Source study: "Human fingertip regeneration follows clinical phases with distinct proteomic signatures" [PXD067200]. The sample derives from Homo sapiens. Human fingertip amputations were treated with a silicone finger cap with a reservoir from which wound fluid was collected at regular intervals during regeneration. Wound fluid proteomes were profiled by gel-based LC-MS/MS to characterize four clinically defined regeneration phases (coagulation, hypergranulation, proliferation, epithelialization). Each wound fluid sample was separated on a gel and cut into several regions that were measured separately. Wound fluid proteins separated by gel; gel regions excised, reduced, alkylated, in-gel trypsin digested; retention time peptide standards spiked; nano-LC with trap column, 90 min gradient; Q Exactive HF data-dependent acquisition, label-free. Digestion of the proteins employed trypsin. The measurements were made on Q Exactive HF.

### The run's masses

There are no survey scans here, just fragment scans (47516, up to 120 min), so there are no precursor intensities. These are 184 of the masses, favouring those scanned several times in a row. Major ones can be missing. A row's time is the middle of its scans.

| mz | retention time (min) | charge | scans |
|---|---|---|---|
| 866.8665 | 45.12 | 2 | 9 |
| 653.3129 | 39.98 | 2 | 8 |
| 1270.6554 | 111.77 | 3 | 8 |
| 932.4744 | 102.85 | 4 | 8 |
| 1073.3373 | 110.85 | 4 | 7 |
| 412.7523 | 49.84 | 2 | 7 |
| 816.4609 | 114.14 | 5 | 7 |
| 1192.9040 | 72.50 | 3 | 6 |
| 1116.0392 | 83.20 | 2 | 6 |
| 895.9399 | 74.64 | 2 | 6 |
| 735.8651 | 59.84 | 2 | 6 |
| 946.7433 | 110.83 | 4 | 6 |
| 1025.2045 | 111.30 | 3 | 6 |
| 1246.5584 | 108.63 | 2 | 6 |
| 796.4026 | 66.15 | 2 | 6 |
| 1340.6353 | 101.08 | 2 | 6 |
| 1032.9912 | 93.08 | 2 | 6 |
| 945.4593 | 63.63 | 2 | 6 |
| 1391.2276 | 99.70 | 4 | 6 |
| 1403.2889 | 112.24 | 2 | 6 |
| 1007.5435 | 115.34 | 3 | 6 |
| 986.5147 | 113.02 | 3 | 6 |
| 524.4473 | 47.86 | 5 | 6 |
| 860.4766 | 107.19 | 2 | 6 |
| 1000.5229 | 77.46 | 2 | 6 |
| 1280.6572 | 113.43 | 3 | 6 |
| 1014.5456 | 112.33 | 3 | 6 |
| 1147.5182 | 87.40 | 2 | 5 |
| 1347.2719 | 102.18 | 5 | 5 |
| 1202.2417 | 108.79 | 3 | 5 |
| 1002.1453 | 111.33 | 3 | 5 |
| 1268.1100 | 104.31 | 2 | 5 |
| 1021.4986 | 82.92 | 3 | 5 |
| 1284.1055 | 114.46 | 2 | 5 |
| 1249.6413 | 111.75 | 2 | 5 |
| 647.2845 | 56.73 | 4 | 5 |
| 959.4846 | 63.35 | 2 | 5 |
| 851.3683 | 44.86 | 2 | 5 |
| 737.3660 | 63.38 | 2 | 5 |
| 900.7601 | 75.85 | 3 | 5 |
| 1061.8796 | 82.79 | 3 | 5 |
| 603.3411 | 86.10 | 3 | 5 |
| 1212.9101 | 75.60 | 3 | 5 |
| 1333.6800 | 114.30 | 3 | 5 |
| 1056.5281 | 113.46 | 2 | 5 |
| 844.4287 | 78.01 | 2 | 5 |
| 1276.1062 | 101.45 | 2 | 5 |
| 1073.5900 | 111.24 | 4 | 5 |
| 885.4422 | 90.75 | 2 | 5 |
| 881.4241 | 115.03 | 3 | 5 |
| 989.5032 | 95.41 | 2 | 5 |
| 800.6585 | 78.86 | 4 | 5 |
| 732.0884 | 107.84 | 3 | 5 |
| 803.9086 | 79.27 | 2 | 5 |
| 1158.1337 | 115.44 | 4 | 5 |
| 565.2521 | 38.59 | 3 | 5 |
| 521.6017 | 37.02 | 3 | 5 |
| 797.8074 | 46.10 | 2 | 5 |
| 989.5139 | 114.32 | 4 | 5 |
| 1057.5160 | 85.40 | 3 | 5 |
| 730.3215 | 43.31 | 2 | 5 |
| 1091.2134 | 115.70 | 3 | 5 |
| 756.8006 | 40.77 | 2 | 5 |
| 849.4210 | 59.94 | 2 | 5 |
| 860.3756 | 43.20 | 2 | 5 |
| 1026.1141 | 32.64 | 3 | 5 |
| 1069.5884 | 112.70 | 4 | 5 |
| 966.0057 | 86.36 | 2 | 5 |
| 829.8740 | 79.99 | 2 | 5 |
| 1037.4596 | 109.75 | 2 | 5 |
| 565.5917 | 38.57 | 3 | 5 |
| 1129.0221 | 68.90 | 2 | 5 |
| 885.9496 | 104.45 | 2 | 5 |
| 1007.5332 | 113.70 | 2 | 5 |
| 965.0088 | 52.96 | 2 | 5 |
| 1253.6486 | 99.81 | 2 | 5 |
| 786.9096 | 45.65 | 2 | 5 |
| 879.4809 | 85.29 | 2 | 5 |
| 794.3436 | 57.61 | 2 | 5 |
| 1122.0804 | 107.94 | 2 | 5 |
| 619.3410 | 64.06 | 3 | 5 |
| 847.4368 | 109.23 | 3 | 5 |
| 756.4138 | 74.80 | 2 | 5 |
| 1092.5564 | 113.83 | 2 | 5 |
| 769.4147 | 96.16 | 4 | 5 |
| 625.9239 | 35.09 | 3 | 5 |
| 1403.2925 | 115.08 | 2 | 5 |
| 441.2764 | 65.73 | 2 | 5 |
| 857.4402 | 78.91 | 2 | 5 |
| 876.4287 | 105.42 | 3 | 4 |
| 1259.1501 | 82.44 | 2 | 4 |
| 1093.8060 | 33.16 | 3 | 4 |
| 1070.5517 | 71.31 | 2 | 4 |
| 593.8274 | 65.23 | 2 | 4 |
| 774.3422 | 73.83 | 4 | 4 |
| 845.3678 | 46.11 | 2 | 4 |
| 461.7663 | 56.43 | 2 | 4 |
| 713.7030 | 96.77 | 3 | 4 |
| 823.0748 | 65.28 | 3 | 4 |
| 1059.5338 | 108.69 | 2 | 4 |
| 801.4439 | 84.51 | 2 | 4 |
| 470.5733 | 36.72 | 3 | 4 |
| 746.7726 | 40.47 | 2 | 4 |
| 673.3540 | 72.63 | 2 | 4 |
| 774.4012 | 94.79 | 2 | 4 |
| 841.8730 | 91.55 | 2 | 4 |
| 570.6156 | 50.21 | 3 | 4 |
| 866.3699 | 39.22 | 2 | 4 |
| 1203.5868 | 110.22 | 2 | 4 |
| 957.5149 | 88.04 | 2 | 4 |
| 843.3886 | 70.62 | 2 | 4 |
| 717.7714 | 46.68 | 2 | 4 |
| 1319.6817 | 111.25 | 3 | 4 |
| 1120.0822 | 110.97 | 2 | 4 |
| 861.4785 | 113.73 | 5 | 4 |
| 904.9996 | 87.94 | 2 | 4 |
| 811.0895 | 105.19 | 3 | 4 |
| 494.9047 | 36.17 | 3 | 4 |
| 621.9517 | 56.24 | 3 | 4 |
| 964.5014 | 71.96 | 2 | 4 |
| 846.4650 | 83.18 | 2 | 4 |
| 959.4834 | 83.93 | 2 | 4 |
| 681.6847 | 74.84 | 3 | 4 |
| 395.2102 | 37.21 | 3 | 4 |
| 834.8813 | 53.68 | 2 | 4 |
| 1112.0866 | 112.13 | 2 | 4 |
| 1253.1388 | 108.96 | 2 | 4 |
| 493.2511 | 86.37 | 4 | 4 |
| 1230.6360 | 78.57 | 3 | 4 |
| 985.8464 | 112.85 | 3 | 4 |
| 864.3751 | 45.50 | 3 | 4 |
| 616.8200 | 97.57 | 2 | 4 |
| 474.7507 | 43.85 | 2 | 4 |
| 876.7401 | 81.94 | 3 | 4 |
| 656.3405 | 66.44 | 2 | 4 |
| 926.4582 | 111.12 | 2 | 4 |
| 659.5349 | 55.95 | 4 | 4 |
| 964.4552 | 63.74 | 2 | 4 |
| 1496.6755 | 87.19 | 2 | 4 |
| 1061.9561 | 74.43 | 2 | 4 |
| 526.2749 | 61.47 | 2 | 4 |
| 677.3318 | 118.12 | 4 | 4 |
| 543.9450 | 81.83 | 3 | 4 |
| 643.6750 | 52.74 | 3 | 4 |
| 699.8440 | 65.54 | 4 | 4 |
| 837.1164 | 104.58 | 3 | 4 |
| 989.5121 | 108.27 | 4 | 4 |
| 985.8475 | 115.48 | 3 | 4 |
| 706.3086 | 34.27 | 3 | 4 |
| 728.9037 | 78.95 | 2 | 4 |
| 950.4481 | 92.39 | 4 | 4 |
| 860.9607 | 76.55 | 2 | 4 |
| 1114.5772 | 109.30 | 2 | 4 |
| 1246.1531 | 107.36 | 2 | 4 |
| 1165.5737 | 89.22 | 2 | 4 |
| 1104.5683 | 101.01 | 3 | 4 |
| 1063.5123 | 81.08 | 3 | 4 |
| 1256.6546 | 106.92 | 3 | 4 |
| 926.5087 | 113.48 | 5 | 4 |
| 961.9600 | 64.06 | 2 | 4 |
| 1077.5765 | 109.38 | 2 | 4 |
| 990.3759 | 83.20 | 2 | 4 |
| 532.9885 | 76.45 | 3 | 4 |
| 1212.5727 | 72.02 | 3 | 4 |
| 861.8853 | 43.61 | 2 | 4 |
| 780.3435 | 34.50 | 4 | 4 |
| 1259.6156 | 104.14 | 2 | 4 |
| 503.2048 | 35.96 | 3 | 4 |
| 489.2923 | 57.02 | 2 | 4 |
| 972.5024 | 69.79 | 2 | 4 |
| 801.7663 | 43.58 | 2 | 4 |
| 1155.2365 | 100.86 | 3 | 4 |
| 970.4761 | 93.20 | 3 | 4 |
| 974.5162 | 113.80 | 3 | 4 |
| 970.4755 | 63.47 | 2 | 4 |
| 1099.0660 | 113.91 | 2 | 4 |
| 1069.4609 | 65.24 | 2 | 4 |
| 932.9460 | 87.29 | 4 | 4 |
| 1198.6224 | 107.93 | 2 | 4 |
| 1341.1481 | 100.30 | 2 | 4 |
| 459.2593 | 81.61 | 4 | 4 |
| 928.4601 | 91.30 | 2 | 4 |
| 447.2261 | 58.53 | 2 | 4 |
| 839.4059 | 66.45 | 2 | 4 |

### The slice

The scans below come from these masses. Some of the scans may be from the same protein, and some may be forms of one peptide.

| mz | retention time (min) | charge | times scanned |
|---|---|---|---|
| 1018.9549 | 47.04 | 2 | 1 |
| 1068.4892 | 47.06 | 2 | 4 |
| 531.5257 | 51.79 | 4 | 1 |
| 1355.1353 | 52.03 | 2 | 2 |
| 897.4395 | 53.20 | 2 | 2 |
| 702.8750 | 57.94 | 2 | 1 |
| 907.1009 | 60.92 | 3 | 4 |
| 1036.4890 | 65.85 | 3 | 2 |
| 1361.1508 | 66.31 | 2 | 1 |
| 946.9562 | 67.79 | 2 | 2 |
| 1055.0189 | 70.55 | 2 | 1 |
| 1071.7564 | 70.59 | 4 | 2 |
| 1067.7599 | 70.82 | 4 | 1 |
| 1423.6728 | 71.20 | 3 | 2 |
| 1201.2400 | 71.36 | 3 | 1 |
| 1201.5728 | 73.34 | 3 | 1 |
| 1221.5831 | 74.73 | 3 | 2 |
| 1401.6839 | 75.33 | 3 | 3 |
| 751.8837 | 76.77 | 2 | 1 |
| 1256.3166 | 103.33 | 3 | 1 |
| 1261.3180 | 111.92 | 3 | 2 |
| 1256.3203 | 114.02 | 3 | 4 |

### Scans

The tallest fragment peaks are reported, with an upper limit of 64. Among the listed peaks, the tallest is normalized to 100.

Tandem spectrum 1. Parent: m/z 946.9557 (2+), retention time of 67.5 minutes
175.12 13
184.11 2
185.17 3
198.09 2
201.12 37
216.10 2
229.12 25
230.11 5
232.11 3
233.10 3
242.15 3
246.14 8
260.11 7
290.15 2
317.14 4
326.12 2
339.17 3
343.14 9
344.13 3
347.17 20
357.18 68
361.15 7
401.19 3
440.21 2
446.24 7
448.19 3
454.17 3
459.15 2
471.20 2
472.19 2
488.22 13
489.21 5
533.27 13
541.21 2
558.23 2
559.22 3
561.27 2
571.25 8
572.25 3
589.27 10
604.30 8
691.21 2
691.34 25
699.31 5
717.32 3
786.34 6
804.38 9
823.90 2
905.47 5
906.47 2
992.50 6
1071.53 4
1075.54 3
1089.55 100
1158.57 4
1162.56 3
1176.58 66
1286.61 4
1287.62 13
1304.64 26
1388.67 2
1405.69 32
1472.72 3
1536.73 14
Putative peptide: DIQMTQSPSTLSASVGDR
Est. probability: 99%
Source protein: Immunoglobulin kappa light chain (P0DOX7) (or a close relative)
Assigned peaks:
175.12 13 y1
184.11 2 ?
185.17 3 ?
198.09 2 int. QS-18
201.12 37 a2
216.10 2 int. QS
229.12 25 b2
230.11 5 int. TQ
232.11 3 int. QM-28
233.10 3 int. MT
242.15 3 int. IQ
246.14 8 ?
260.11 7 int. QM
290.15 2 y2
317.14 4 int. TQS
326.12 2 ?
339.17 3 b3-18
343.14 9 int. QMT-18
344.13 3 ?
347.17 20 y3
357.18 68 b3
361.15 7 int. QMT
401.19 3 ?
440.21 2 ?
446.24 7 y4
448.19 3 int. MTQS
454.17 3 ?
459.15 2 ?
471.20 2 ?
472.19 2 ?
488.22 13 b4
489.21 5 int. QMTQ
533.27 13 y5
541.21 2 ?
558.23 2 ?
559.22 3 ?
561.27 2 a5
571.25 8 b5-18
572.25 3 ?
589.27 10 b5
604.30 8 y6
691.21 2 ?
691.34 25 y7
699.31 5 b6-18
717.32 3 b6
786.34 6 b7-18
804.38 9 ?
823.90 2 ?
905.47 5 y9
906.47 2 ?
992.50 6 y10
1071.53 4 y11-18
1075.54 3 ?
1089.55 100 y11
1158.57 4 y12-18
1162.56 3 ?
1176.58 66 y12
1286.61 4 ?
1287.62 13 y13-17
1304.64 26 y13
1388.67 2 y14-17
1405.69 32 y14
1472.72 3 ?
1536.73 14 y15

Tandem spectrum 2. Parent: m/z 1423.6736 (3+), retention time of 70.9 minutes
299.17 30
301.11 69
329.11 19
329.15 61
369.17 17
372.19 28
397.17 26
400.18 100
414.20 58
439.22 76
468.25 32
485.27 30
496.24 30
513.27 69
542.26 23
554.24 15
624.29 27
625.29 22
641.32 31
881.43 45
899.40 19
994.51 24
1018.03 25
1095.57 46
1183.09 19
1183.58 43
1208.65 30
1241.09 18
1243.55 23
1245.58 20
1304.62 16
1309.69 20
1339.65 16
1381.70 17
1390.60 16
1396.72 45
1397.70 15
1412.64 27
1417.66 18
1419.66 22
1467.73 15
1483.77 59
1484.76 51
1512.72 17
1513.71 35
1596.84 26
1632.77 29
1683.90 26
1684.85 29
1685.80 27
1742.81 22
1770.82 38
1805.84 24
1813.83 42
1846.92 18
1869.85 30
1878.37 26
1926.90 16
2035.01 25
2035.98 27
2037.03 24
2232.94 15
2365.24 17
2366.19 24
Putative peptide: unknown

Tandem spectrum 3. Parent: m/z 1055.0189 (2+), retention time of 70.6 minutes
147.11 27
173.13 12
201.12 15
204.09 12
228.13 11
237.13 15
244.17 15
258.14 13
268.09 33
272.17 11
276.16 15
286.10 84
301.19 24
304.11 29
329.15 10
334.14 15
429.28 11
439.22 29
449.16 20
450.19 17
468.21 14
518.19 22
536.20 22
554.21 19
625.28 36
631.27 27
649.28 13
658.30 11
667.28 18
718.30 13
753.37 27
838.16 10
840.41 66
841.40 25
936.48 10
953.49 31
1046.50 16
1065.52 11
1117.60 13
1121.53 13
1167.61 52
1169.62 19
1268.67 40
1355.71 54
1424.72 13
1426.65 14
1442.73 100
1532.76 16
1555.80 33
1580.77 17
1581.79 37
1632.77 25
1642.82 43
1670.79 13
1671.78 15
Putative peptide: DSTYSLSSTLTLSKADYEK
Est. probability: 99%
Source protein: Immunoglobulin kappa light chain (P0DOX7) (or a close relative)
Assigned peaks:
147.11 27 y1
173.13 12 int. SL-28
201.12 15 int. SL
204.09 12 ?
228.13 11 ?
237.13 15 ?
244.17 15 ?
258.14 13 y2-18
268.09 33 ?
272.17 11 ?
276.16 15 y2
286.10 84 b3-18
301.19 24 ?
304.11 29 b3
329.15 10 ?
334.14 15 ?
429.28 11 ?
439.22 29 y3
449.16 20 b4-18
450.19 17 ?
468.21 14 ?
518.19 22 ?
536.20 22 b5-18
554.21 19 b5
625.28 36 y5
631.27 27 ?
649.28 13 b6-18
658.30 11 ?
667.28 18 b6
718.30 13 ?
753.37 27 y6
838.16 10 ?
840.41 66 y7
841.40 25 ?
936.48 10 y8-17
953.49 31 y8
1046.50 16 parent-17^2
1065.52 11 ?
1117.60 13 ?
1121.53 13 ?
1167.61 52 y10
1169.62 19 ?
1268.67 40 y11
1355.71 54 y12
1424.72 13 y13-18
1426.65 14 ?
1442.73 100 y13
1532.76 16 ?
1555.80 33 b15
1580.77 17 ?
1581.79 37 ?
1632.77 25 ?
1642.82 43 y15
1670.79 13 b16
1671.78 15 b16+i

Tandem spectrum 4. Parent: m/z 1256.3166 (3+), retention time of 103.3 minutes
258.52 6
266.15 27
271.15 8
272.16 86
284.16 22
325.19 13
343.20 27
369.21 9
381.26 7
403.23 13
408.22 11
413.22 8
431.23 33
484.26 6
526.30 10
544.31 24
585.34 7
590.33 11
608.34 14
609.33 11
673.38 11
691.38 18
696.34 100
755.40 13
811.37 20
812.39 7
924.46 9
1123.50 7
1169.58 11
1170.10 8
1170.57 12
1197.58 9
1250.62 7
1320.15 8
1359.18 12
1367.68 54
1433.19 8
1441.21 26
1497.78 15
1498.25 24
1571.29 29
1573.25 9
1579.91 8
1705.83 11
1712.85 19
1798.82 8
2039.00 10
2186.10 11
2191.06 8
Putative peptide: not identified

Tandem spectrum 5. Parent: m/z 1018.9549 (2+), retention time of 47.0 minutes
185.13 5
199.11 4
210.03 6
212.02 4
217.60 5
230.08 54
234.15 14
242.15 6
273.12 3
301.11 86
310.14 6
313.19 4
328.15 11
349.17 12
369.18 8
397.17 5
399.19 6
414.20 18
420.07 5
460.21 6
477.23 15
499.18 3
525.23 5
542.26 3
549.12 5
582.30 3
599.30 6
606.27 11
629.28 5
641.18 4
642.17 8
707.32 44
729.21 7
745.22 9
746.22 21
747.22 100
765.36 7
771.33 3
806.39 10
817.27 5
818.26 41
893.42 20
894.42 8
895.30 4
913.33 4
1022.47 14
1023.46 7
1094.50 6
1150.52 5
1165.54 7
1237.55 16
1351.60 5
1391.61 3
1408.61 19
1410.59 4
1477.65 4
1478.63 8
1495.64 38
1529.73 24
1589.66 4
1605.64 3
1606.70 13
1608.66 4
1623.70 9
Putative peptide: DNALQSGNSQESVTEQDSK
Est. probability: 99%
Source protein: Immunoglobulin kappa light chain (P0DOX7) (or a close relative)
Assigned peaks:
185.13 5 int. AL
199.11 4 ?
210.03 6 ?
212.02 4 ?
217.60 5 ?
230.08 54 b2
234.15 14 y2
242.15 6 int. LQ
273.12 3 a3
301.11 86 b3
310.14 6 ?
313.19 4 int. ALQ
328.15 11 ?
349.17 12 y3
369.18 8 ?
397.17 5 b4-17
399.19 6 ?
414.20 18 b4
420.07 5 ?
460.21 6 y4-17
477.23 15 y4
499.18 3 ?
525.23 5 b5-17
542.26 3 b5
549.12 5 ?
582.30 3 ?
599.30 6 ?
606.27 11 y5
629.28 5 b6
641.18 4 ?
642.17 8 ?
707.32 44 y6
729.21 7 ?
745.22 9 ?
746.22 21 ?
747.22 100 ?
765.36 7 ?
771.33 3 ?
806.39 10 y7
817.27 5 ?
818.26 41 ?
893.42 20 y8
894.42 8 ?
895.30 4 ?
913.33 4 ?
1022.47 14 y9
1023.46 7 ?
1094.50 6 ?
1150.52 5 y10
1165.54 7 ?
1237.55 16 y11
1351.60 5 y12
1391.61 3 y13-17
1408.61 19 y13
1410.59 4 ?
1477.65 4 y14-18
1478.63 8 y14-17
1495.64 38 y14
1529.73 24 ?
1589.66 4 ?
1605.64 3 ?
1606.70 13 y15-17
1608.66 4 ?
1623.70 9 y15

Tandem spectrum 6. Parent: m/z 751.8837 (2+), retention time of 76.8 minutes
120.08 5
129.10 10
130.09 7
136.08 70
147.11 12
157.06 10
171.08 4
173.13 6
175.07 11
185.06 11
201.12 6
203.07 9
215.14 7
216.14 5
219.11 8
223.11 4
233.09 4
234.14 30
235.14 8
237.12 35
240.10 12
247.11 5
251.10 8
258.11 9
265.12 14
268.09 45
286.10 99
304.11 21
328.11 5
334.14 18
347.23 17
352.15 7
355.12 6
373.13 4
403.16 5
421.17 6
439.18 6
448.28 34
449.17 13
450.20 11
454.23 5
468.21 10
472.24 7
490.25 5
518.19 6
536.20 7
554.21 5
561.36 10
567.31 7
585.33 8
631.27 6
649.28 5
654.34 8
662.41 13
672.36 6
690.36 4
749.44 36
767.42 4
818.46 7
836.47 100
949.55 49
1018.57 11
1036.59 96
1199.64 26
Compared with scan 3, this peptide measures about 606.27 Da lighter. Shared peaks include that scan's b3, b5 and y1. Moved by the same mass: that scan's y7 to 234.14 (y2 here), y8 to 347.23 (y3 here), y11 to 662.41 (y6 here), y12 to 749.44 (y7 here), y13 to 836.47 (y8 here).
Putative peptide: DSTYSLSSTLTLSK
Est. probability: 99%
Source protein: Immunoglobulin kappa light chain (P0DOX7) (or a close relative)
Assigned peaks:
120.08 5 ?
129.10 10 y1-18
130.09 7 y1-17
136.08 70 imm. Y
147.11 12 y1
157.06 10 ?
171.08 4 ?
173.13 6 int. SL-28
175.07 11 a2
185.06 11 b2-18
201.12 6 int. SL
203.07 9 b2
215.14 7 int. TL
216.14 5 y2-18
219.11 8 ?
223.11 4 int. YS-28
233.09 4 int. YS-18
234.14 30 y2
235.14 8 ?
237.12 35 int. TY-28
240.10 12 ?
247.11 5 int. TY-18
251.10 8 int. YS
258.11 9 ?
265.12 14 int. TY
268.09 45 ?
286.10 99 b3-18
304.11 21 b3
328.11 5 ?
334.14 18 int. STY-18
347.23 17 y3
352.15 7 int. STY
355.12 6 ?
373.13 4 ?
403.16 5 ?
421.17 6 ?
439.18 6 int. STYS
448.28 34 y4
449.17 13 b4-18
450.20 11 ?
454.23 5 ?
468.21 10 ?
472.24 7 ?
490.25 5 ?
518.19 6 ?
536.20 7 b5-18
554.21 5 b5
561.36 10 y5
567.31 7 ?
585.33 8 ?
631.27 6 ?
649.28 5 b6-18
654.34 8 ?
662.41 13 y6
672.36 6 ?
690.36 4 ?
749.44 36 y7
767.42 4 ?
818.46 7 y8-18
836.47 100 y8
949.55 49 y9
1018.57 11 y10-18
1036.59 96 y10
1199.64 26 y11

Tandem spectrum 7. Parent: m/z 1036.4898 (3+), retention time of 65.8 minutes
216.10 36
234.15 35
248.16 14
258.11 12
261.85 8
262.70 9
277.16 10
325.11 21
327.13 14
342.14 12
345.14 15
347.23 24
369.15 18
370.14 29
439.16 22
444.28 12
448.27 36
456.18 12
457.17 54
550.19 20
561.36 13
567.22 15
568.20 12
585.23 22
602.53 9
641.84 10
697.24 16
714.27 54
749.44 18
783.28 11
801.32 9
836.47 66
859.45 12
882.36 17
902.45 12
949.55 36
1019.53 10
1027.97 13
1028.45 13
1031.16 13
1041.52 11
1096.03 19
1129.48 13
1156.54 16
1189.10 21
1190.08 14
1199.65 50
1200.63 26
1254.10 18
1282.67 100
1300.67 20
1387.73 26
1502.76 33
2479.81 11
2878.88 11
Against scan 6, the neutral mass is about 1604.69 Da heavier. The peaks in common include that scan's y2, y3, y4, y5, y7, y8, y9 and y11.
Putative peptide: QSGNSQESVTEQDSKDSTYSLSSTLTLSK
Est. probability: 99%
Source protein: Immunoglobulin kappa light chain (P0DOX7) (or a close relative)
Assigned peaks:
216.10 36 b2
234.15 35 y2
248.16 14 ?
258.11 12 int. QE
261.85 8 ?
262.70 9 ?
277.16 10 ?
325.11 21 ?
327.13 14 int. SQE-18
342.14 12 ?
345.14 15 int. SQE
347.23 24 y3
369.15 18 b4-18
370.14 29 b4-17
439.16 22 ?
444.28 12 ?
448.27 36 y4
456.18 12 b5-18
457.17 54 b5-17
550.19 20 ?
561.36 13 y5
567.22 15 ?
568.20 12 ?
585.23 22 b6-17
602.53 9 ?
641.84 10 y12-18^2
697.24 16 ?
714.27 54 b7-17
749.44 18 y7
783.28 11 ?
801.32 9 ?
836.47 66 y8
859.45 12 y16^2
882.36 17 ?
902.45 12 ?
949.55 36 y9
1019.53 10 ?
1027.97 13 ?
1028.45 13 ?
1031.16 13 ?
1041.52 11 ?
1096.03 19 y20^2
1129.48 13 b11-18
1156.54 16 ?
1189.10 21 y22^2
1190.08 14 ?
1199.65 50 y11
1200.63 26 ?
1254.10 18 ?
1282.67 100 y12-18
1300.67 20 y12
1387.73 26 y13
1502.76 33 y14
2479.81 11 ?
2878.88 11 ?

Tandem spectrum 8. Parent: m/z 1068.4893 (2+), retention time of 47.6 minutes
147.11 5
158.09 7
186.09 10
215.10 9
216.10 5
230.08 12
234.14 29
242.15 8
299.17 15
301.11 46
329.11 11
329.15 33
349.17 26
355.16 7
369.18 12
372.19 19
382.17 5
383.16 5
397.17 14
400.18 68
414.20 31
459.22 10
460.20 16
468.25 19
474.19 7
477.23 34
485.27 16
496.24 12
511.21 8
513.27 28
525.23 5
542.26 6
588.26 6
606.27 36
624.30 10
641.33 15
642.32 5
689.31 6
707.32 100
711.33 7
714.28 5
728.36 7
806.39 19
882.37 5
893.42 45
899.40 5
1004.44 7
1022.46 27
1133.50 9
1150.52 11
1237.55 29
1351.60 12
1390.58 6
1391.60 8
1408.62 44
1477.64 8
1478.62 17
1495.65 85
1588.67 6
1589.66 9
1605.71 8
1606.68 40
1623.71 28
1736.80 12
Against scan 5, the neutral mass is about 99.07 Da heavier. The peaks in common include scan 5's y8, y9, y10, y11, y12, y13, y14 and y15. Shifted by that mass: scan 5's b2 to 329.15 (b3 here), b3 to 400.18 (b4 here), b4 to 513.27 (b5 here), b5 to 641.33 (b6 here).
Putative peptide: VDNALQSGNSQESVTEQDSK
Est. probability: 99%
Source protein: Immunoglobulin kappa light chain (P0DOX7) (or a close relative)
Assigned peaks:
147.11 5 y1
158.09 7 int. NA-28
186.09 10 int. NA
215.10 9 b2
216.10 5 int. QS
230.08 12 int. DN
234.14 29 y2
242.15 8 int. LQ
299.17 15 int. NAL
301.11 46 int. DNA
329.11 11 ?
329.15 33 b3
349.17 26 y3
355.16 7 ?
369.18 12 ?
372.19 19 a4
382.17 5 b4-18
383.16 5 b4-17
397.17 14 ?
400.18 68 b4
414.20 31 int. DNAL
459.22 10 y4-18
460.20 16 y4-17
468.25 19 ?
474.19 7 ?
477.23 34 y4
485.27 16 a5
496.24 12 b5-17
511.21 8 ?
513.27 28 b5
525.23 5 ?
542.26 6 ?
588.26 6 y5-18
606.27 36 y5
624.30 10 b6-17
641.33 15 b6
642.32 5 ?
689.31 6 y6-18
707.32 100 y6
711.33 7 b7-17
714.28 5 ?
728.36 7 ?
806.39 19 y7
882.37 5 ?
893.42 45 y8
899.40 5 ?
1004.44 7 ?
1022.46 27 y9
1133.50 9 y10-17
1150.52 11 y10
1237.55 29 y11
1351.60 12 y12
1390.58 6 ?
1391.60 8 y13-17
1408.62 44 y13
1477.64 8 y14-18
1478.62 17 y14-17
1495.65 85 y14
1588.67 6 ?
1589.66 9 ?
1605.71 8 y15-18
1606.68 40 y15-17
1623.71 28 y15
1736.80 12 y16

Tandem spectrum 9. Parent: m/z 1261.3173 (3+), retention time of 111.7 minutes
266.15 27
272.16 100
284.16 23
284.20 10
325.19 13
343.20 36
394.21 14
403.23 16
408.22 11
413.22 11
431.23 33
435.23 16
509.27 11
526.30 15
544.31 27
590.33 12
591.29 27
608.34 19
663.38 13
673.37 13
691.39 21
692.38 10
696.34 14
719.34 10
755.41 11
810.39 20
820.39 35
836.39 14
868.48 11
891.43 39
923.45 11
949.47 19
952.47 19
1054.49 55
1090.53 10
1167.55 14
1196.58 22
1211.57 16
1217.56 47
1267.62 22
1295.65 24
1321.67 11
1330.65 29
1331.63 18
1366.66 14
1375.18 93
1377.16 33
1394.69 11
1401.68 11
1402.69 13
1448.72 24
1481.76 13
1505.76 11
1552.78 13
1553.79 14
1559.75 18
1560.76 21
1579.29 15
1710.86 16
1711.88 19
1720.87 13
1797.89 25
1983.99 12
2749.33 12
Putative peptide: TVAAPSVFIFPPSDEQLK[Carbamidomethyl]SGTASVVC[Carbamidomethyl]LLNNFYPR
Est. probability: 25%
Close rivals: TVAAPSVFIFPPSD[Carbamidomethyl]EQLKSGTASVVC[Carbamidomethyl]LLNNFYPR (prob. 5%)
Positional isomers that this scan does not fully resolve.
Source protein: Immunoglobulin kappa light chain (P0DOX7) (or a close relative), if the peptide is right
Assigned peaks (top candidate):
266.15 27 int. PSV-18
272.16 100 b3
284.16 23 int. PSV
284.20 10 ?
325.19 13 b4-18
343.20 36 b4
394.21 14 ?
403.23 16 ?
408.22 11 ?
413.22 11 ?
431.23 33 int. PSVF
435.23 16 y3
509.27 11 b6-18
526.30 15 ?
544.31 27 int. PSVFI
590.33 12 ?
591.29 27 ?
608.34 19 b7-18
663.38 13 ?
673.37 13 ?
691.39 21 ?
692.38 10 ?
696.34 14 y5
719.34 10 ?
755.41 11 b8-18
810.39 20 y6
820.39 35 ?
836.39 14 ?
868.48 11 b9-18
891.43 39 ?
923.45 11 y7
949.47 19 ?
952.47 19 ?
1054.49 55 ?
1090.53 10 ?
1167.55 14 ?
1196.58 22 y9
1211.57 16 ?
1217.56 47 ?
1267.62 22 ?
1295.65 24 y10
1321.67 11 ?
1330.65 29 ?
1331.63 18 ?
1366.66 14 y24-17^2
1375.18 93 y24^2
1377.16 33 ?
1394.69 11 ?
1401.68 11 ?
1402.69 13 ?
1448.72 24 y25^2
1481.76 13 y12
1505.76 11 ?
1552.78 13 y13
1553.79 14 y13+i
1559.75 18 ?
1560.76 21 ?
1579.29 15 ?
1710.86 16 y15
1711.88 19 y30-17^2
1720.87 13 ?
1797.89 25 y16
1983.99 12 ?
2749.33 12 y24

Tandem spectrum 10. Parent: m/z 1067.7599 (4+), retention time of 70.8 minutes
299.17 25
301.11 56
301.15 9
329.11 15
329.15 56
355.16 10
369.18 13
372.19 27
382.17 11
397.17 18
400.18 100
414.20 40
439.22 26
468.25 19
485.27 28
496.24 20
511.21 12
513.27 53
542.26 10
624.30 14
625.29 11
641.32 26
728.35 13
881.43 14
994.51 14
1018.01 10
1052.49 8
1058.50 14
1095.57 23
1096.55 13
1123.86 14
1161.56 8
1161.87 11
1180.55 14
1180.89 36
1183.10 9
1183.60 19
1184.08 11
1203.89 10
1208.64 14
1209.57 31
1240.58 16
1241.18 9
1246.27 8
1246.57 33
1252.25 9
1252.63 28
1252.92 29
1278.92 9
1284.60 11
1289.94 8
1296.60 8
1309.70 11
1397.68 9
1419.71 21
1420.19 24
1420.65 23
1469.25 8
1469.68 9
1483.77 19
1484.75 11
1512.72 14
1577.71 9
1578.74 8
Putative peptide: unknown

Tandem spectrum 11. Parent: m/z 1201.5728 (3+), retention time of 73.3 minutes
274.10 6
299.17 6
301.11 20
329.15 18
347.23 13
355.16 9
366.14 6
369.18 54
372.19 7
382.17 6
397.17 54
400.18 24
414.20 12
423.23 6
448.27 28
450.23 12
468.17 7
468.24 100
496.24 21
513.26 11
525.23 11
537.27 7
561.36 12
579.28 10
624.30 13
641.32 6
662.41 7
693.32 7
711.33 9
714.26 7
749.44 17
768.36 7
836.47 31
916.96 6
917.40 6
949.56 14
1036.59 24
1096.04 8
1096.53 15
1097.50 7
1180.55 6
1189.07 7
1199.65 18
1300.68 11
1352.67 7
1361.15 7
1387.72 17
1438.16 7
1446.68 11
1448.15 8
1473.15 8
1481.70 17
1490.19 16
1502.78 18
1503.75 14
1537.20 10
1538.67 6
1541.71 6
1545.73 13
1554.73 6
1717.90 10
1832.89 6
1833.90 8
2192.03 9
Against scan 7, this peptide measures about 495.25 Da heavier. Shared peaks include scan 7's y8, y9, y11, y12, y13, y14, y20^2 and y22^2.
Putative peptide: VDNALQ[Ammonia-loss]SGNSQESVTEQDSKDSTYSLSSTLTLSK
Est. probability: 65%
Source protein: Immunoglobulin kappa light chain (P0DOX7) (or a close relative), if the peptide is right
Assigned peaks:
274.10 6 ?
299.17 6 int. NAL
301.11 20 int. DNA
329.15 18 b3
347.23 13 y3
355.16 9 ?
366.14 6 ?
369.18 54 int. LQ[Ammonia-loss]SG
372.19 7 a4
382.17 6 b4-18
397.17 54 ?
400.18 24 b4
414.20 12 int. DNAL
423.23 6 ?
448.27 28 y4
450.23 12 ?
468.17 7 ?
468.24 100 ?
496.24 21 b5-17
513.26 11 b5
525.23 11 ?
537.27 7 ?
561.36 12 y5
579.28 10 ?
624.30 13 b6
641.32 6 ?
662.41 7 y6
693.32 7 b7-18
711.33 9 b7
714.26 7 ?
749.44 17 y7
768.36 7 b8
836.47 31 y8
916.96 6 y17^2
917.40 6 ?
949.56 14 y9
1036.59 24 y10
1096.04 8 y20^2
1096.53 15 y20^2+i
1097.50 7 b11
1180.55 6 y22-17^2
1189.07 7 y22^2
1199.65 18 y11
1300.68 11 y12
1352.67 7 ?
1361.15 7 y25^2
1387.72 17 y13
1438.16 7 y27-17^2
1446.68 11 y27^2
1448.15 8 ?
1473.15 8 ?
1481.70 17 y28-17^2
1490.19 16 y28^2
1502.78 18 y14
1503.75 14 ?
1537.20 10 y29-17^2
1538.67 6 ?
1541.71 6 ?
1545.73 13 y29^2
1554.73 6 ?
1717.90 10 y16
1832.89 6 y17
1833.90 8 y17+i
2192.03 9 ?

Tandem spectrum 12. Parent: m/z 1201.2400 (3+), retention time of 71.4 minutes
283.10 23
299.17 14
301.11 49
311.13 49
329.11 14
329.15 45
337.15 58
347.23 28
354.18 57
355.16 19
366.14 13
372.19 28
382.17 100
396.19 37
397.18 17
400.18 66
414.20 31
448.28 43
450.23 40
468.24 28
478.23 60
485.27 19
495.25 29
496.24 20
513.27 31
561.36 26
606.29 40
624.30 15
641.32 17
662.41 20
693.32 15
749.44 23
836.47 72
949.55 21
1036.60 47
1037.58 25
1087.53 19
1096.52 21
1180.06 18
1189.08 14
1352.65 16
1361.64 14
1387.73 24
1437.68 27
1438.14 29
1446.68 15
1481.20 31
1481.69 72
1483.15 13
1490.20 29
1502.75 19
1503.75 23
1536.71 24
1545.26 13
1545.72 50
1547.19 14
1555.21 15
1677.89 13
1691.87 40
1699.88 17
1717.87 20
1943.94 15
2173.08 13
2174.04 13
Putative peptide: unassigned

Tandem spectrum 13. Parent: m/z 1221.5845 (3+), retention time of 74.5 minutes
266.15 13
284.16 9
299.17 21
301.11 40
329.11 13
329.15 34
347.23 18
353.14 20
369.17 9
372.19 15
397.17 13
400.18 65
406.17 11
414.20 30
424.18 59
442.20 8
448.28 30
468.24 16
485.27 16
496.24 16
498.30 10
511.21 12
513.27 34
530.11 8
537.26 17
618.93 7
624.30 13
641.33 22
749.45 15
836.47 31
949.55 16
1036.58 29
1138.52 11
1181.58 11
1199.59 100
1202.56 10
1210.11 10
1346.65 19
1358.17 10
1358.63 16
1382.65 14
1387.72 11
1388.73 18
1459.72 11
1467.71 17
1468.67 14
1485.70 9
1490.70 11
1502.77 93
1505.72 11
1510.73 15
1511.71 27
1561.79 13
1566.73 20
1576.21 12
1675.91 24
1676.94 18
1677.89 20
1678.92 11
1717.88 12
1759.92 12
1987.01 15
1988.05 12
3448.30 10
Putative peptide: no reliable match

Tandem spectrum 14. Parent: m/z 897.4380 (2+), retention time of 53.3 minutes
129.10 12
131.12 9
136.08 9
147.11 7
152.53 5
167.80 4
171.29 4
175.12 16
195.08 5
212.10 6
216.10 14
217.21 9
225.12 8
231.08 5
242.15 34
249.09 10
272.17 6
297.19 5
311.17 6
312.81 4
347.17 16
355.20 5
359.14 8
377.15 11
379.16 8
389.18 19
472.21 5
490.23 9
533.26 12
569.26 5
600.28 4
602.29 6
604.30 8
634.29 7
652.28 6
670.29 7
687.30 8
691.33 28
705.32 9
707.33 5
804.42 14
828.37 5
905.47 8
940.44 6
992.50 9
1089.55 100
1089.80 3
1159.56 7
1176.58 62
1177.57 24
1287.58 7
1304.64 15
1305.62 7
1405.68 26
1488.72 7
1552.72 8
Relative to scan 1, the neutral mass is about 99.04 Da lighter. The peaks in common include that scan's y6, y7, y9, y10, y11, y12, y13 and y14. Shifted by that mass: scan 1's b4 to 389.18 (b3 here), b5 to 490.23 (b4 here).
Putative peptide: IQM[Oxidation]TQSPSTLSASVGDR
Est. probability: 99%
Source protein: Immunoglobulin kappa light chain (P0DOX7) (or a close relative)
Assigned peaks:
129.10 12 ?
131.12 9 ?
136.08 9 ?
147.11 7 ?
152.53 5 ?
167.80 4 ?
171.29 4 ?
175.12 16 y1
195.08 5 ?
212.10 6 ?
216.10 14 int. QS
217.21 9 ?
225.12 8 b2-17
231.08 5 int. M[Oxidation]T-18
242.15 34 b2
249.09 10 int. M[Oxidation]T
272.17 6 ?
297.19 5 ?
311.17 6 ?
312.81 4 ?
347.17 16 y3
355.20 5 ?
359.14 8 int. QM[Oxidation]T-18
377.15 11 int. QM[Oxidation]T
379.16 8 ?
389.18 19 b3
472.21 5 b4-18
490.23 9 b4
533.26 12 y5
569.26 5 ?
600.28 4 b5-18
602.29 6 ?
604.30 8 y6
634.29 7 ?
652.28 6 ?
670.29 7 ?
687.30 8 b6-18
691.33 28 y7
705.32 9 b6
707.33 5 ?
804.42 14 y8
828.37 5 ?
905.47 8 y9
940.44 6 ?
992.50 9 y10
1089.55 100 y11
1089.80 3 ?
1159.56 7 y12-17
1176.58 62 y12
1177.57 24 ?
1287.58 7 ?
1304.64 15 y13
1305.62 7 ?
1405.68 26 y14
1488.72 7 y15-64
1552.72 8 y15

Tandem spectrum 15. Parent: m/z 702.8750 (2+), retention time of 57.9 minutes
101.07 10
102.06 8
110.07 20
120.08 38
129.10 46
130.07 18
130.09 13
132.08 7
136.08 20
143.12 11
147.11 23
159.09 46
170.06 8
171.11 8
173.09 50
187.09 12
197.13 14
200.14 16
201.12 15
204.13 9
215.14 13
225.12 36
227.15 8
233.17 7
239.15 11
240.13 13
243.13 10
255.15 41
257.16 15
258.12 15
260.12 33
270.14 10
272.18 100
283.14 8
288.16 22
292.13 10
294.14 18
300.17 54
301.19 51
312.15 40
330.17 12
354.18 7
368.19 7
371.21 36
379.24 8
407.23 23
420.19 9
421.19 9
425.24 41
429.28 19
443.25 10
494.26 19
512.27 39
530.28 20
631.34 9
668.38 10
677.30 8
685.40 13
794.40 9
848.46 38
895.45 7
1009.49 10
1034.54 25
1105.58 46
Putative peptide: WLAWYQQKPGK
Est. probability: 99%
Source protein: Immunoglobulin kappa light chain (P0DOX7) (or a close relative)
Assigned peaks:
101.07 10 imm. Q
102.06 8 ?
110.07 20 ?
120.08 38 ?
129.10 46 y1-18
130.07 18 ?
130.09 13 y1-17
132.08 7 ?
136.08 20 imm. Y
143.12 11 ?
147.11 23 y1
159.09 46 imm. W
170.06 8 ?
171.11 8 ?
173.09 50 ?
187.09 12 ?
197.13 14 ?
200.14 16 ?
201.12 15 ?
204.13 9 y2
215.14 13 ?
225.12 36 ?
227.15 8 ?
233.17 7 ?
239.15 11 ?
240.13 13 ?
243.13 10 ?
255.15 41 ?
257.16 15 ?
258.12 15 ?
260.12 33 ?
270.14 10 ?
272.18 100 a2
283.14 8 ?
288.16 22 ?
292.13 10 ?
294.14 18 ?
300.17 54 b2
301.19 51 y3
312.15 40 ?
330.17 12 ?
354.18 7 ?
368.19 7 ?
371.21 36 b3
379.24 8 ?
407.23 23 ?
420.19 9 int. YQQ
421.19 9 int. AWY
425.24 41 ?
429.28 19 y4
443.25 10 ?
494.26 19 ?
512.27 39 ?
530.28 20 ?
631.34 9 ?
668.38 10 ?
677.30 8 ?
685.40 13 y6
794.40 9 ?
848.46 38 y7
895.45 7 ?
1009.49 10 ?
1034.54 25 y8
1105.58 46 y9

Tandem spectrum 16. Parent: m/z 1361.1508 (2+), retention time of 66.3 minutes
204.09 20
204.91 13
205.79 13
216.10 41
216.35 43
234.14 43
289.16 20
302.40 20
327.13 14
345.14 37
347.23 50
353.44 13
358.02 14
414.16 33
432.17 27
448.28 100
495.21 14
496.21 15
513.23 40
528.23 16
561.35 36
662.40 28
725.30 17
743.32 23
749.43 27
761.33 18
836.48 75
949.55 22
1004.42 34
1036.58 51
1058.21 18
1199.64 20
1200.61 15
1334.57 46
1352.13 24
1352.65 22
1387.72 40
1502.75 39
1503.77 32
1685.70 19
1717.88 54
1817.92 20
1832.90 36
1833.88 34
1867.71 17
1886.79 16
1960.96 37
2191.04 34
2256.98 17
Against scan 7, this peptide measures about 386.16 Da lighter. Recurring here: that scan's y4, y5, y7, y8, y9, y11, y13 and y14.
Putative peptide: SQESVTEQDSKDSTYSLSSTLTLSK
Est. probability: 99%
Source protein: Immunoglobulin kappa light chain (P0DOX7) (or a close relative)
Assigned peaks:
204.09 20 ?
204.91 13 ?
205.79 13 ?
216.10 41 b2
216.35 43 ?
234.14 43 y2
289.16 20 ?
302.40 20 ?
327.13 14 b3-18
345.14 37 b3
347.23 50 y3
353.44 13 ?
358.02 14 ?
414.16 33 b4-18
432.17 27 b4
448.28 100 y4
495.21 14 ?
496.21 15 ?
513.23 40 b5-18
528.23 16 ?
561.35 36 y5
662.40 28 y6
725.30 17 ?
743.32 23 b7-18
749.43 27 y7
761.33 18 b7
836.48 75 y8
949.55 22 y9
1004.42 34 b9
1036.58 51 y10
1058.21 18 ?
1199.64 20 y11
1200.61 15 ?
1334.57 46 b12
1352.13 24 parent-18^2
1352.65 22 parent-17^2
1387.72 40 y13
1502.75 39 y14
1503.77 32 ?
1685.70 19 b15
1717.88 54 y16
1817.92 20 ?
1832.90 36 y17
1833.88 34 ?
1867.71 17 ?
1886.79 16 ?
1960.96 37 y18
2191.04 34 y20
2256.98 17 b21-17

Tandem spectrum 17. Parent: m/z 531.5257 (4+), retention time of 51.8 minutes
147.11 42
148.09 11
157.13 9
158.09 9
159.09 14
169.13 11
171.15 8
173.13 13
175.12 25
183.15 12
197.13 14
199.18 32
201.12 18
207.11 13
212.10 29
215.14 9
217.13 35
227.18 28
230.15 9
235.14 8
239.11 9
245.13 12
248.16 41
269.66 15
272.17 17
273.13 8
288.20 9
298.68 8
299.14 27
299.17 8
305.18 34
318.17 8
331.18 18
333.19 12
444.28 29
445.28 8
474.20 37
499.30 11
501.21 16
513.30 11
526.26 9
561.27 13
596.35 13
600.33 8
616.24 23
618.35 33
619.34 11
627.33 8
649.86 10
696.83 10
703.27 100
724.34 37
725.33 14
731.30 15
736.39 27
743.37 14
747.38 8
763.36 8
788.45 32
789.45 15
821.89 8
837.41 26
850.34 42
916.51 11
Putative peptide: HKVYAC[Carbamidomethyl]EVT[Dehydrated]HQGLSSPVTK
Est. probability: 25%
Close rivals: HKVYAC[Carbamidomethyl]E[Dehydrated]VTHQGLSSPVTK (prob. 15%)
Positional isomers that this scan does not fully resolve.
Source protein: Immunoglobulin kappa light chain (P0DOX7) (or a close relative), if the peptide is right
Assigned peaks (top candidate):
147.11 42 y1
148.09 11 ?
157.13 9 ?
158.09 9 ?
159.09 14 ?
169.13 11 ?
171.15 8 ?
173.13 13 ?
175.12 25 ?
183.15 12 ?
197.13 14 ?
199.18 32 ?
201.12 18 ?
207.11 13 ?
212.10 29 ?
215.14 9 ?
217.13 35 ?
227.18 28 ?
230.15 9 y2-18
235.14 8 ?
239.11 9 ?
245.13 12 ?
248.16 41 y2
269.66 15 ?
272.17 17 ?
273.13 8 ?
288.20 9 ?
298.68 8 ?
299.14 27 ?
299.17 8 ?
305.18 34 ?
318.17 8 ?
331.18 18 ?
333.19 12 ?
444.28 29 y4
445.28 8 ?
474.20 37 ?
499.30 11 ?
501.21 16 ?
513.30 11 y5-18
526.26 9 ?
561.27 13 ?
596.35 13 ?
600.33 8 ?
616.24 23 ?
618.35 33 y6
619.34 11 ?
627.33 8 ?
649.86 10 ?
696.83 10 b12^2
703.27 100 ?
724.34 37 ?
725.33 14 ?
731.30 15 ?
736.39 27 ?
743.37 14 ?
747.38 8 ?
763.36 8 ?
788.45 32 y8
789.45 15 ?
821.89 8 ?
837.41 26 ?
850.34 42 ?
916.51 11 y9

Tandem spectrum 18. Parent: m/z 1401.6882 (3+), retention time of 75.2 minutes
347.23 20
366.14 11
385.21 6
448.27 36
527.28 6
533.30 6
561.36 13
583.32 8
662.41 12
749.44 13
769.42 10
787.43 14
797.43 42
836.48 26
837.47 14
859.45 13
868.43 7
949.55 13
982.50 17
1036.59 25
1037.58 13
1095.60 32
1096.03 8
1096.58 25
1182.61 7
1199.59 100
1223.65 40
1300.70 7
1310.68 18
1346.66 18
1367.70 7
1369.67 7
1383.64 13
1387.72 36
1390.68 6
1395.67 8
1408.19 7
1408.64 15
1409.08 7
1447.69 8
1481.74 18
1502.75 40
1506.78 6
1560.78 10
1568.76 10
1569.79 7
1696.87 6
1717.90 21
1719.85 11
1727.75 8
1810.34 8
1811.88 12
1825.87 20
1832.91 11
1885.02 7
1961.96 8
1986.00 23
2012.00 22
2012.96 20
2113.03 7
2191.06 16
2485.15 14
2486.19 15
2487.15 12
Putative peptide: VQWK[Trimethyl]VDNALQSGNSQESVTEQDSKDSTYSLSSTLTLSK
Est. probability: 35%
Source protein: Immunoglobulin kappa light chain (P0DOX7) (or a close relative), if the peptide is right
Assigned peaks:
347.23 20 y3
366.14 11 ?
385.21 6 ?
448.27 36 y4
527.28 6 ?
533.30 6 ?
561.36 13 y5
583.32 8 ?
662.41 12 y6
749.44 13 y7
769.42 10 ?
787.43 14 ?
797.43 42 ?
836.48 26 y8
837.47 14 ?
859.45 13 y16^2
868.43 7 ?
949.55 13 y9
982.50 17 ?
1036.59 25 y10
1037.58 13 ?
1095.60 32 ?
1096.03 8 y20^2
1096.58 25 ?
1182.61 7 y11-17
1199.59 100 ?
1223.65 40 ?
1300.70 7 y12
1310.68 18 ?
1346.66 18 ?
1367.70 7 ?
1369.67 7 ?
1383.64 13 ?
1387.72 36 y13
1390.68 6 ?
1395.67 8 parent-18^3
1408.19 7 ?
1408.64 15 b25^2
1409.08 7 ?
1447.69 8 ?
1481.74 18 ?
1502.75 40 y14
1506.78 6 ?
1560.78 10 ?
1568.76 10 ?
1569.79 7 b14
1696.87 6 ?
1717.90 21 y16
1719.85 11 ?
1727.75 8 ?
1810.34 8 y34^2
1811.88 12 ?
1825.87 20 ?
1832.91 11 y17
1885.02 7 ?
1961.96 8 ?
1986.00 23 ?
2012.00 22 ?
2012.96 20 ?
2113.03 7 ?
2191.06 16 y20
2485.15 14 ?
2486.19 15 b22
2487.15 12 ?

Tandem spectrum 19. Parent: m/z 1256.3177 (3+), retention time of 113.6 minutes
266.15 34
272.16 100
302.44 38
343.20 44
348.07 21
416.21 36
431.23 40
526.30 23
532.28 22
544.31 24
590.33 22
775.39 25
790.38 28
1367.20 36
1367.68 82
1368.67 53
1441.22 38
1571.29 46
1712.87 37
Putative peptide: TVAAPSVFIFPPSDEQLK[Trimethyl]SGTASVVC[Carbamidomethyl]LLNNFYPR
Est. probability: 25%
Source protein: Immunoglobulin kappa light chain (P0DOX7) (or a close relative), if the peptide is right
Assigned peaks:
266.15 34 ?
272.16 100 b3
302.44 38 ?
343.20 44 b4
348.07 21 ?
416.21 36 ?
431.23 40 int. PSVF
526.30 23 ?
532.28 22 ?
544.31 24 int. PSVFI
590.33 22 ?
775.39 25 ?
790.38 28 ?
1367.20 36 ?
1367.68 82 y24^2
1368.67 53 ?
1441.22 38 y25^2
1571.29 46 y27^2
1712.87 37 y30^2

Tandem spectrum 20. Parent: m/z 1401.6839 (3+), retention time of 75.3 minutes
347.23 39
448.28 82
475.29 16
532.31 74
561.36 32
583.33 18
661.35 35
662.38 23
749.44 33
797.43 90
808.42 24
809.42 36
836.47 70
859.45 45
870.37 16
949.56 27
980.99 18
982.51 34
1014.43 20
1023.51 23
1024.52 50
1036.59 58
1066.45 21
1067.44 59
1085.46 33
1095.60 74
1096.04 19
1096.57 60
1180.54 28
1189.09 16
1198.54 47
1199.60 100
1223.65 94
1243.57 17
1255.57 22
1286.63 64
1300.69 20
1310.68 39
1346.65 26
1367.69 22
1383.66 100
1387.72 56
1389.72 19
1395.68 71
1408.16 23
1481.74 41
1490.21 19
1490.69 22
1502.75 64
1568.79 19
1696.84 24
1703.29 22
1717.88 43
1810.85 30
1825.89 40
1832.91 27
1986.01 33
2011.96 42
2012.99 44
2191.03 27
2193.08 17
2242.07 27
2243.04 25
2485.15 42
Putative peptide: VQWK[Acetyl]VDNALQSGNSQESVTEQDSKDSTYSLSSTLTLSK
Est. probability: 30%
Source protein: Immunoglobulin kappa light chain (P0DOX7) (or a close relative), if the peptide is right
Assigned peaks:
347.23 39 y3
448.28 82 y4
475.29 16 y9^2
532.31 74 ?
561.36 32 y5
583.33 18 ?
661.35 35 ?
662.38 23 ?
749.44 33 y7
797.43 90 ?
808.42 24 ?
809.42 36 ?
836.47 70 y8
859.45 45 y16^2
870.37 16 ?
949.56 27 y9
980.99 18 y18^2
982.51 34 ?
1014.43 20 ?
1023.51 23 ?
1024.52 50 ?
1036.59 58 y10
1066.45 21 ?
1067.44 59 ?
1085.46 33 ?
1095.60 74 ?
1096.04 19 y20^2
1096.57 60 b9
1180.54 28 ?
1189.09 16 y22^2
1198.54 47 ?
1199.60 100 ?
1223.65 94 ?
1243.57 17 b22^2
1255.57 22 ?
1286.63 64 ?
1300.69 20 y12
1310.68 39 ?
1346.65 26 ?
1367.69 22 ?
1383.66 100 ?
1387.72 56 y13
1389.72 19 ?
1395.68 71 parent-18^3
1408.16 23 ?
1481.74 41 ?
1490.21 19 y28^2
1490.69 22 ?
1502.75 64 y14
1568.79 19 ?
1696.84 24 ?
1703.29 22 y32^2
1717.88 43 y16
1810.85 30 ?
1825.89 40 ?
1832.91 27 y17
1986.01 33 ?
2011.96 42 ?
2012.99 44 b18
2191.03 27 y20
2193.08 17 ?
2242.07 27 ?
2243.04 25 b20
2485.15 42 ?

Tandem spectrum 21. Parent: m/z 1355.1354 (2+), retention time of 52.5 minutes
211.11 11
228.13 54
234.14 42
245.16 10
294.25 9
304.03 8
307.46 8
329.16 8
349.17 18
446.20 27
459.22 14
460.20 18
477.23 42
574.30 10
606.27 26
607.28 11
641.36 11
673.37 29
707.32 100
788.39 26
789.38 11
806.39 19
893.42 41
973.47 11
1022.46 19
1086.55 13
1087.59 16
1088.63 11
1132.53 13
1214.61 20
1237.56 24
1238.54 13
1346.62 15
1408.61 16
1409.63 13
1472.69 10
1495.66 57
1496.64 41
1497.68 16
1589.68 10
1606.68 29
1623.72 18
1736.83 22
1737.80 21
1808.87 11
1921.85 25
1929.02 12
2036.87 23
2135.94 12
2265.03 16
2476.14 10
Relative to scan 8, the neutral mass is about 573.29 Da heavier. Shared peaks include that scan's y7, y8, y9, y11, y13, y14, y15 and y16. Moved by the same mass: scan 8's b2 to 788.39 (b6 here), b4 to 973.47 (b8 here), b5 to 1086.55 (b9 here), b6 to 1214.61 (b10 here).
Putative peptide: VQW[Dioxidation]KVDNALQSGNSQESVTEQDSK
Est. probability: 90%
Source protein: Immunoglobulin kappa light chain (P0DOX7) (or a close relative)
Assigned peaks:
211.11 11 b2-17
228.13 54 b2
234.14 42 y2
245.16 10 ?
294.25 9 ?
304.03 8 ?
307.46 8 ?
329.16 8 ?
349.17 18 y3
446.20 27 b3
459.22 14 y4-18
460.20 18 y4-17
477.23 42 y4
574.30 10 b4
606.27 26 y5
607.28 11 ?
641.36 11 ?
673.37 29 b5
707.32 100 y6
788.39 26 b6
789.38 11 y7-17
806.39 19 y7
893.42 41 y8
973.47 11 b8
1022.46 19 y9
1086.55 13 b9
1087.59 16 ?
1088.63 11 ?
1132.53 13 y21^2
1214.61 20 b10
1237.56 24 y11
1238.54 13 b22^2
1346.62 15 parent-17^2
1408.61 16 y13
1409.63 13 ?
1472.69 10 b13
1495.66 57 y14
1496.64 41 ?
1497.68 16 ?
1589.68 10 ?
1606.68 29 y15-17
1623.72 18 y15
1736.83 22 y16
1737.80 21 ?
1808.87 11 ?
1921.85 25 y18
1929.02 12 ?
2036.87 23 y19
2135.94 12 y20
2265.03 16 ?
2476.14 10 b22

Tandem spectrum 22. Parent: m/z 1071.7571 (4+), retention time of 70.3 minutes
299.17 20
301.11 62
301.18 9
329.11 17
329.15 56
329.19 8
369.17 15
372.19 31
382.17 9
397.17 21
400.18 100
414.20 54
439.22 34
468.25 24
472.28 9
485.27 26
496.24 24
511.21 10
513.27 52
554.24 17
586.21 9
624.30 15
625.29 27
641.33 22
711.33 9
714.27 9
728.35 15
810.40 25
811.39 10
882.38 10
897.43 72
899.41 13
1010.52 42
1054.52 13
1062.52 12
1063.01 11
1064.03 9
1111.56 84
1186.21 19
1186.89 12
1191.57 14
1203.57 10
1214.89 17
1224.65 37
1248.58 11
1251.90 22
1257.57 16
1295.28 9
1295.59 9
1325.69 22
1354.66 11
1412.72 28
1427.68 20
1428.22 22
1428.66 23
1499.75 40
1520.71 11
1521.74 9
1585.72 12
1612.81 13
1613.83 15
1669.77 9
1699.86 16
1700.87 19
Putative peptide: VDNALQSGNSQESVTEQDSKDSTYSLSSTLTLSK[Carboxymethyl]ADYEK
Est. probability: 35%
Source protein: Immunoglobulin kappa light chain (P0DOX7) (or a close relative), if the peptide is right
Assigned peaks:
299.17 20 int. NAL
301.11 62 int. DNA
301.18 9 ?
329.11 17 ?
329.15 56 b3
329.19 8 ?
369.17 15 ?
372.19 31 a4
382.17 9 b4-18
397.17 21 ?
400.18 100 b4
414.20 54 int. DNAL
439.22 34 y3
468.25 24 ?
472.28 9 ?
485.27 26 a5
496.24 24 b5-17
511.21 10 ?
513.27 52 b5
554.24 17 y4
586.21 9 ?
624.30 15 b6-17
625.29 27 y5
641.33 22 b6
711.33 9 b7-17
714.27 9 ?
728.35 15 b7
810.40 25 ?
811.39 10 y6
882.38 10 b9-17
897.43 72 ?
899.41 13 b9
1010.52 42 ?
1054.52 13 ?
1062.52 12 ?
1063.01 11 ?
1064.03 9 ?
1111.56 84 ?
1186.21 19 y32^3
1186.89 12 ?
1191.57 14 y21^2
1203.57 10 ?
1214.89 17 ?
1224.65 37 ?
1248.58 11 ?
1251.90 22 ?
1257.57 16 ?
1295.28 9 ?
1295.59 9 y35^3
1325.69 22 ?
1354.66 11 ?
1412.72 28 ?
1427.68 20 ?
1428.22 22 ?
1428.66 23 parent^3
1499.75 40 ?
1520.71 11 ?
1521.74 9 ?
1585.72 12 y28^2
1612.81 13 ?
1613.83 15 y14
1669.77 9 ?
1699.86 16 ?
1700.87 19 y15

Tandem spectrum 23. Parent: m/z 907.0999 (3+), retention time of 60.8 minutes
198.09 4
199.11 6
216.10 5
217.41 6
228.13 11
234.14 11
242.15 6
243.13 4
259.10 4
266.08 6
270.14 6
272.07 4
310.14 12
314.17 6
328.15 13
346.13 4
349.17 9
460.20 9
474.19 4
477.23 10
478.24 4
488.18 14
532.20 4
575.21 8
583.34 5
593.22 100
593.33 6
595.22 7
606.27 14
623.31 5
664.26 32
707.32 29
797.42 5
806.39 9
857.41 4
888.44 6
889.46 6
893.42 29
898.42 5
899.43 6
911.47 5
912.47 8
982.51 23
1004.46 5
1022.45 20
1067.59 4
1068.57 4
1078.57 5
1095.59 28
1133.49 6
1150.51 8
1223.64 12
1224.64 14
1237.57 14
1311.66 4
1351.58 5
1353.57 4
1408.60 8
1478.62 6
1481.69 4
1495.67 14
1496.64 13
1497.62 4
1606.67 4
Compared with scan 21, this peptide measures about 10.02 Da heavier. Recurring here: scan 21's y5, y6, y7, y8, y9, y11, y13 and y14. Shifted by that mass: scan 21's b10 to 1224.64.
Putative peptide: VQWK[Acetyl]VDNALQSGNSQESVTEQDSK
Est. probability: 65%
Close rivals: [Acetyl]-VQWKVDNALQSGNSQESVTEQDSK (prob. 25%)
Positional isomers that this scan does not fully resolve.
Source protein: Immunoglobulin kappa light chain (P0DOX7) (or a close relative)
Assigned peaks (top candidate):
198.09 4 ?
199.11 6 ?
216.10 5 ?
217.41 6 ?
228.13 11 b2
234.14 11 y2
242.15 6 ?
243.13 4 ?
259.10 4 int. SGN
266.08 6 ?
270.14 6 ?
272.07 4 ?
310.14 12 ?
314.17 6 ?
328.15 13 ?
346.13 4 int. SGNS
349.17 9 y3
460.20 9 y4-17
474.19 4 int. TEQD
477.23 10 y4
478.24 4 ?
488.18 14 ?
532.20 4 ?
575.21 8 ?
583.34 5 ?
593.22 100 ?
593.33 6 ?
595.22 7 ?
606.27 14 y5
623.31 5 ?
664.26 32 ?
707.32 29 y6
797.42 5 ?
806.39 9 y7
857.41 4 ?
888.44 6 ?
889.46 6 ?
893.42 29 y8
898.42 5 ?
899.43 6 ?
911.47 5 ?
912.47 8 b7
982.51 23 ?
1004.46 5 y9-18
1022.45 20 y9
1067.59 4 ?
1068.57 4 ?
1078.57 5 b9-18
1095.59 28 ?
1133.49 6 y10-17
1150.51 8 y10
1223.64 12 ?
1224.64 14 b10
1237.57 14 y11
1311.66 4 b11
1351.58 5 y12
1353.57 4 ?
1408.60 8 y13
1478.62 6 y14-17
1481.69 4 ?
1495.67 14 y14
1496.64 13 ?
1497.62 4 ?
1606.67 4 y15-17

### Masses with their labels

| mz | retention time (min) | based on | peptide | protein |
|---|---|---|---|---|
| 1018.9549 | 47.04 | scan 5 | DNALQSGNSQESVTEQDSK | Immunoglobulin kappa light chain (P0DOX7) (or a close relative) |
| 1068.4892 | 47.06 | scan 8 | VDNALQSGNSQESVTEQDSK | Immunoglobulin kappa light chain (P0DOX7) (or a close relative) |
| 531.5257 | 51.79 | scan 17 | HKVYAC[Carbamidomethyl]EVT[Dehydrated]HQGLSSPVTK (only a guess) | Immunoglobulin kappa light chain (P0DOX7) (or a close relative), if the peptide is right |
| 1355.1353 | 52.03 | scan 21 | VQW[Dioxidation]KVDNALQSGNSQESVTEQDSK | Immunoglobulin kappa light chain (P0DOX7) (or a close relative) |
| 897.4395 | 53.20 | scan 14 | IQM[Oxidation]TQSPSTLSASVGDR | Immunoglobulin kappa light chain (P0DOX7) (or a close relative) |
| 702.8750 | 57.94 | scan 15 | WLAWYQQKPGK | Immunoglobulin kappa light chain (P0DOX7) (or a close relative) |
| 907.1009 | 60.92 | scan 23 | VQWK[Acetyl]VDNALQSGNSQESVTEQDSK (site uncertain) | Immunoglobulin kappa light chain (P0DOX7) (or a close relative) |
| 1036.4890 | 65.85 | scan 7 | QSGNSQESVTEQDSKDSTYSLSSTLTLSK | Immunoglobulin kappa light chain (P0DOX7) (or a close relative) |
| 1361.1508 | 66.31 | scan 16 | SQESVTEQDSKDSTYSLSSTLTLSK | Immunoglobulin kappa light chain (P0DOX7) (or a close relative) |
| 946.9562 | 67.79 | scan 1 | DIQMTQSPSTLSASVGDR | Immunoglobulin kappa light chain (P0DOX7) (or a close relative) |
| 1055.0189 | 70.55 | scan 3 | DSTYSLSSTLTLSKADYEK | Immunoglobulin kappa light chain (P0DOX7) (or a close relative) |
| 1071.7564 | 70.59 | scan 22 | VDNALQSGNSQESVTEQDSKDSTYSLSSTLTLSK[Carboxymethyl]ADYEK (only a guess) | Immunoglobulin kappa light chain (P0DOX7) (or a close relative), if the peptide is right |
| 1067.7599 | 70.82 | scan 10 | unknown | - |
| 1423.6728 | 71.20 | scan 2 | unknown | - |
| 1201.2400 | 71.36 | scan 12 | unknown | - |
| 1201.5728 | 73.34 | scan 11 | VDNALQ[Ammonia-loss]SGNSQESVTEQDSKDSTYSLSSTLTLSK (uncertain) | Immunoglobulin kappa light chain (P0DOX7) (or a close relative), if the peptide is right |
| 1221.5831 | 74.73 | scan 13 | unknown | - |
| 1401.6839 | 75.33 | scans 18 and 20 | VQWK[Trimethyl]VDNALQSGNSQESVTEQDSKDSTYSLSSTLTLSK (only a guess) | Immunoglobulin kappa light chain (P0DOX7) (or a close relative), if the peptide is right |
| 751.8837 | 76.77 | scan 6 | DSTYSLSSTLTLSK | Immunoglobulin kappa light chain (P0DOX7) (or a close relative) |
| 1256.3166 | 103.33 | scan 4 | unknown | - |
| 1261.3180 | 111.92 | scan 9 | TVAAPSVFIFPPSDEQLK[Carbamidomethyl]SGTASVVC[Carbamidomethyl]LLNNFYPR (only a guess) | Immunoglobulin kappa light chain (P0DOX7) (or a close relative), if the peptide is right |
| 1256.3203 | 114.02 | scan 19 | TVAAPSVFIFPPSDEQLK[Trimethyl]SGTASVVC[Carbamidomethyl]LLNNFYPR (only a guess) | Immunoglobulin kappa light chain (P0DOX7) (or a close relative), if the peptide is right |

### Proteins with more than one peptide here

- Scans 1, 3, 5, 6, 7, 8, 14, 15, 16, 21 and 23: 10 peptides of Immunoglobulin kappa light chain (P0DOX7). These scans cover residues 1-18, 32-42 and 146-188 of its 214 residues. Each could also come from a close relative. Scans 9, 11, 17, 18, 19, 20 and 22 may belong here too.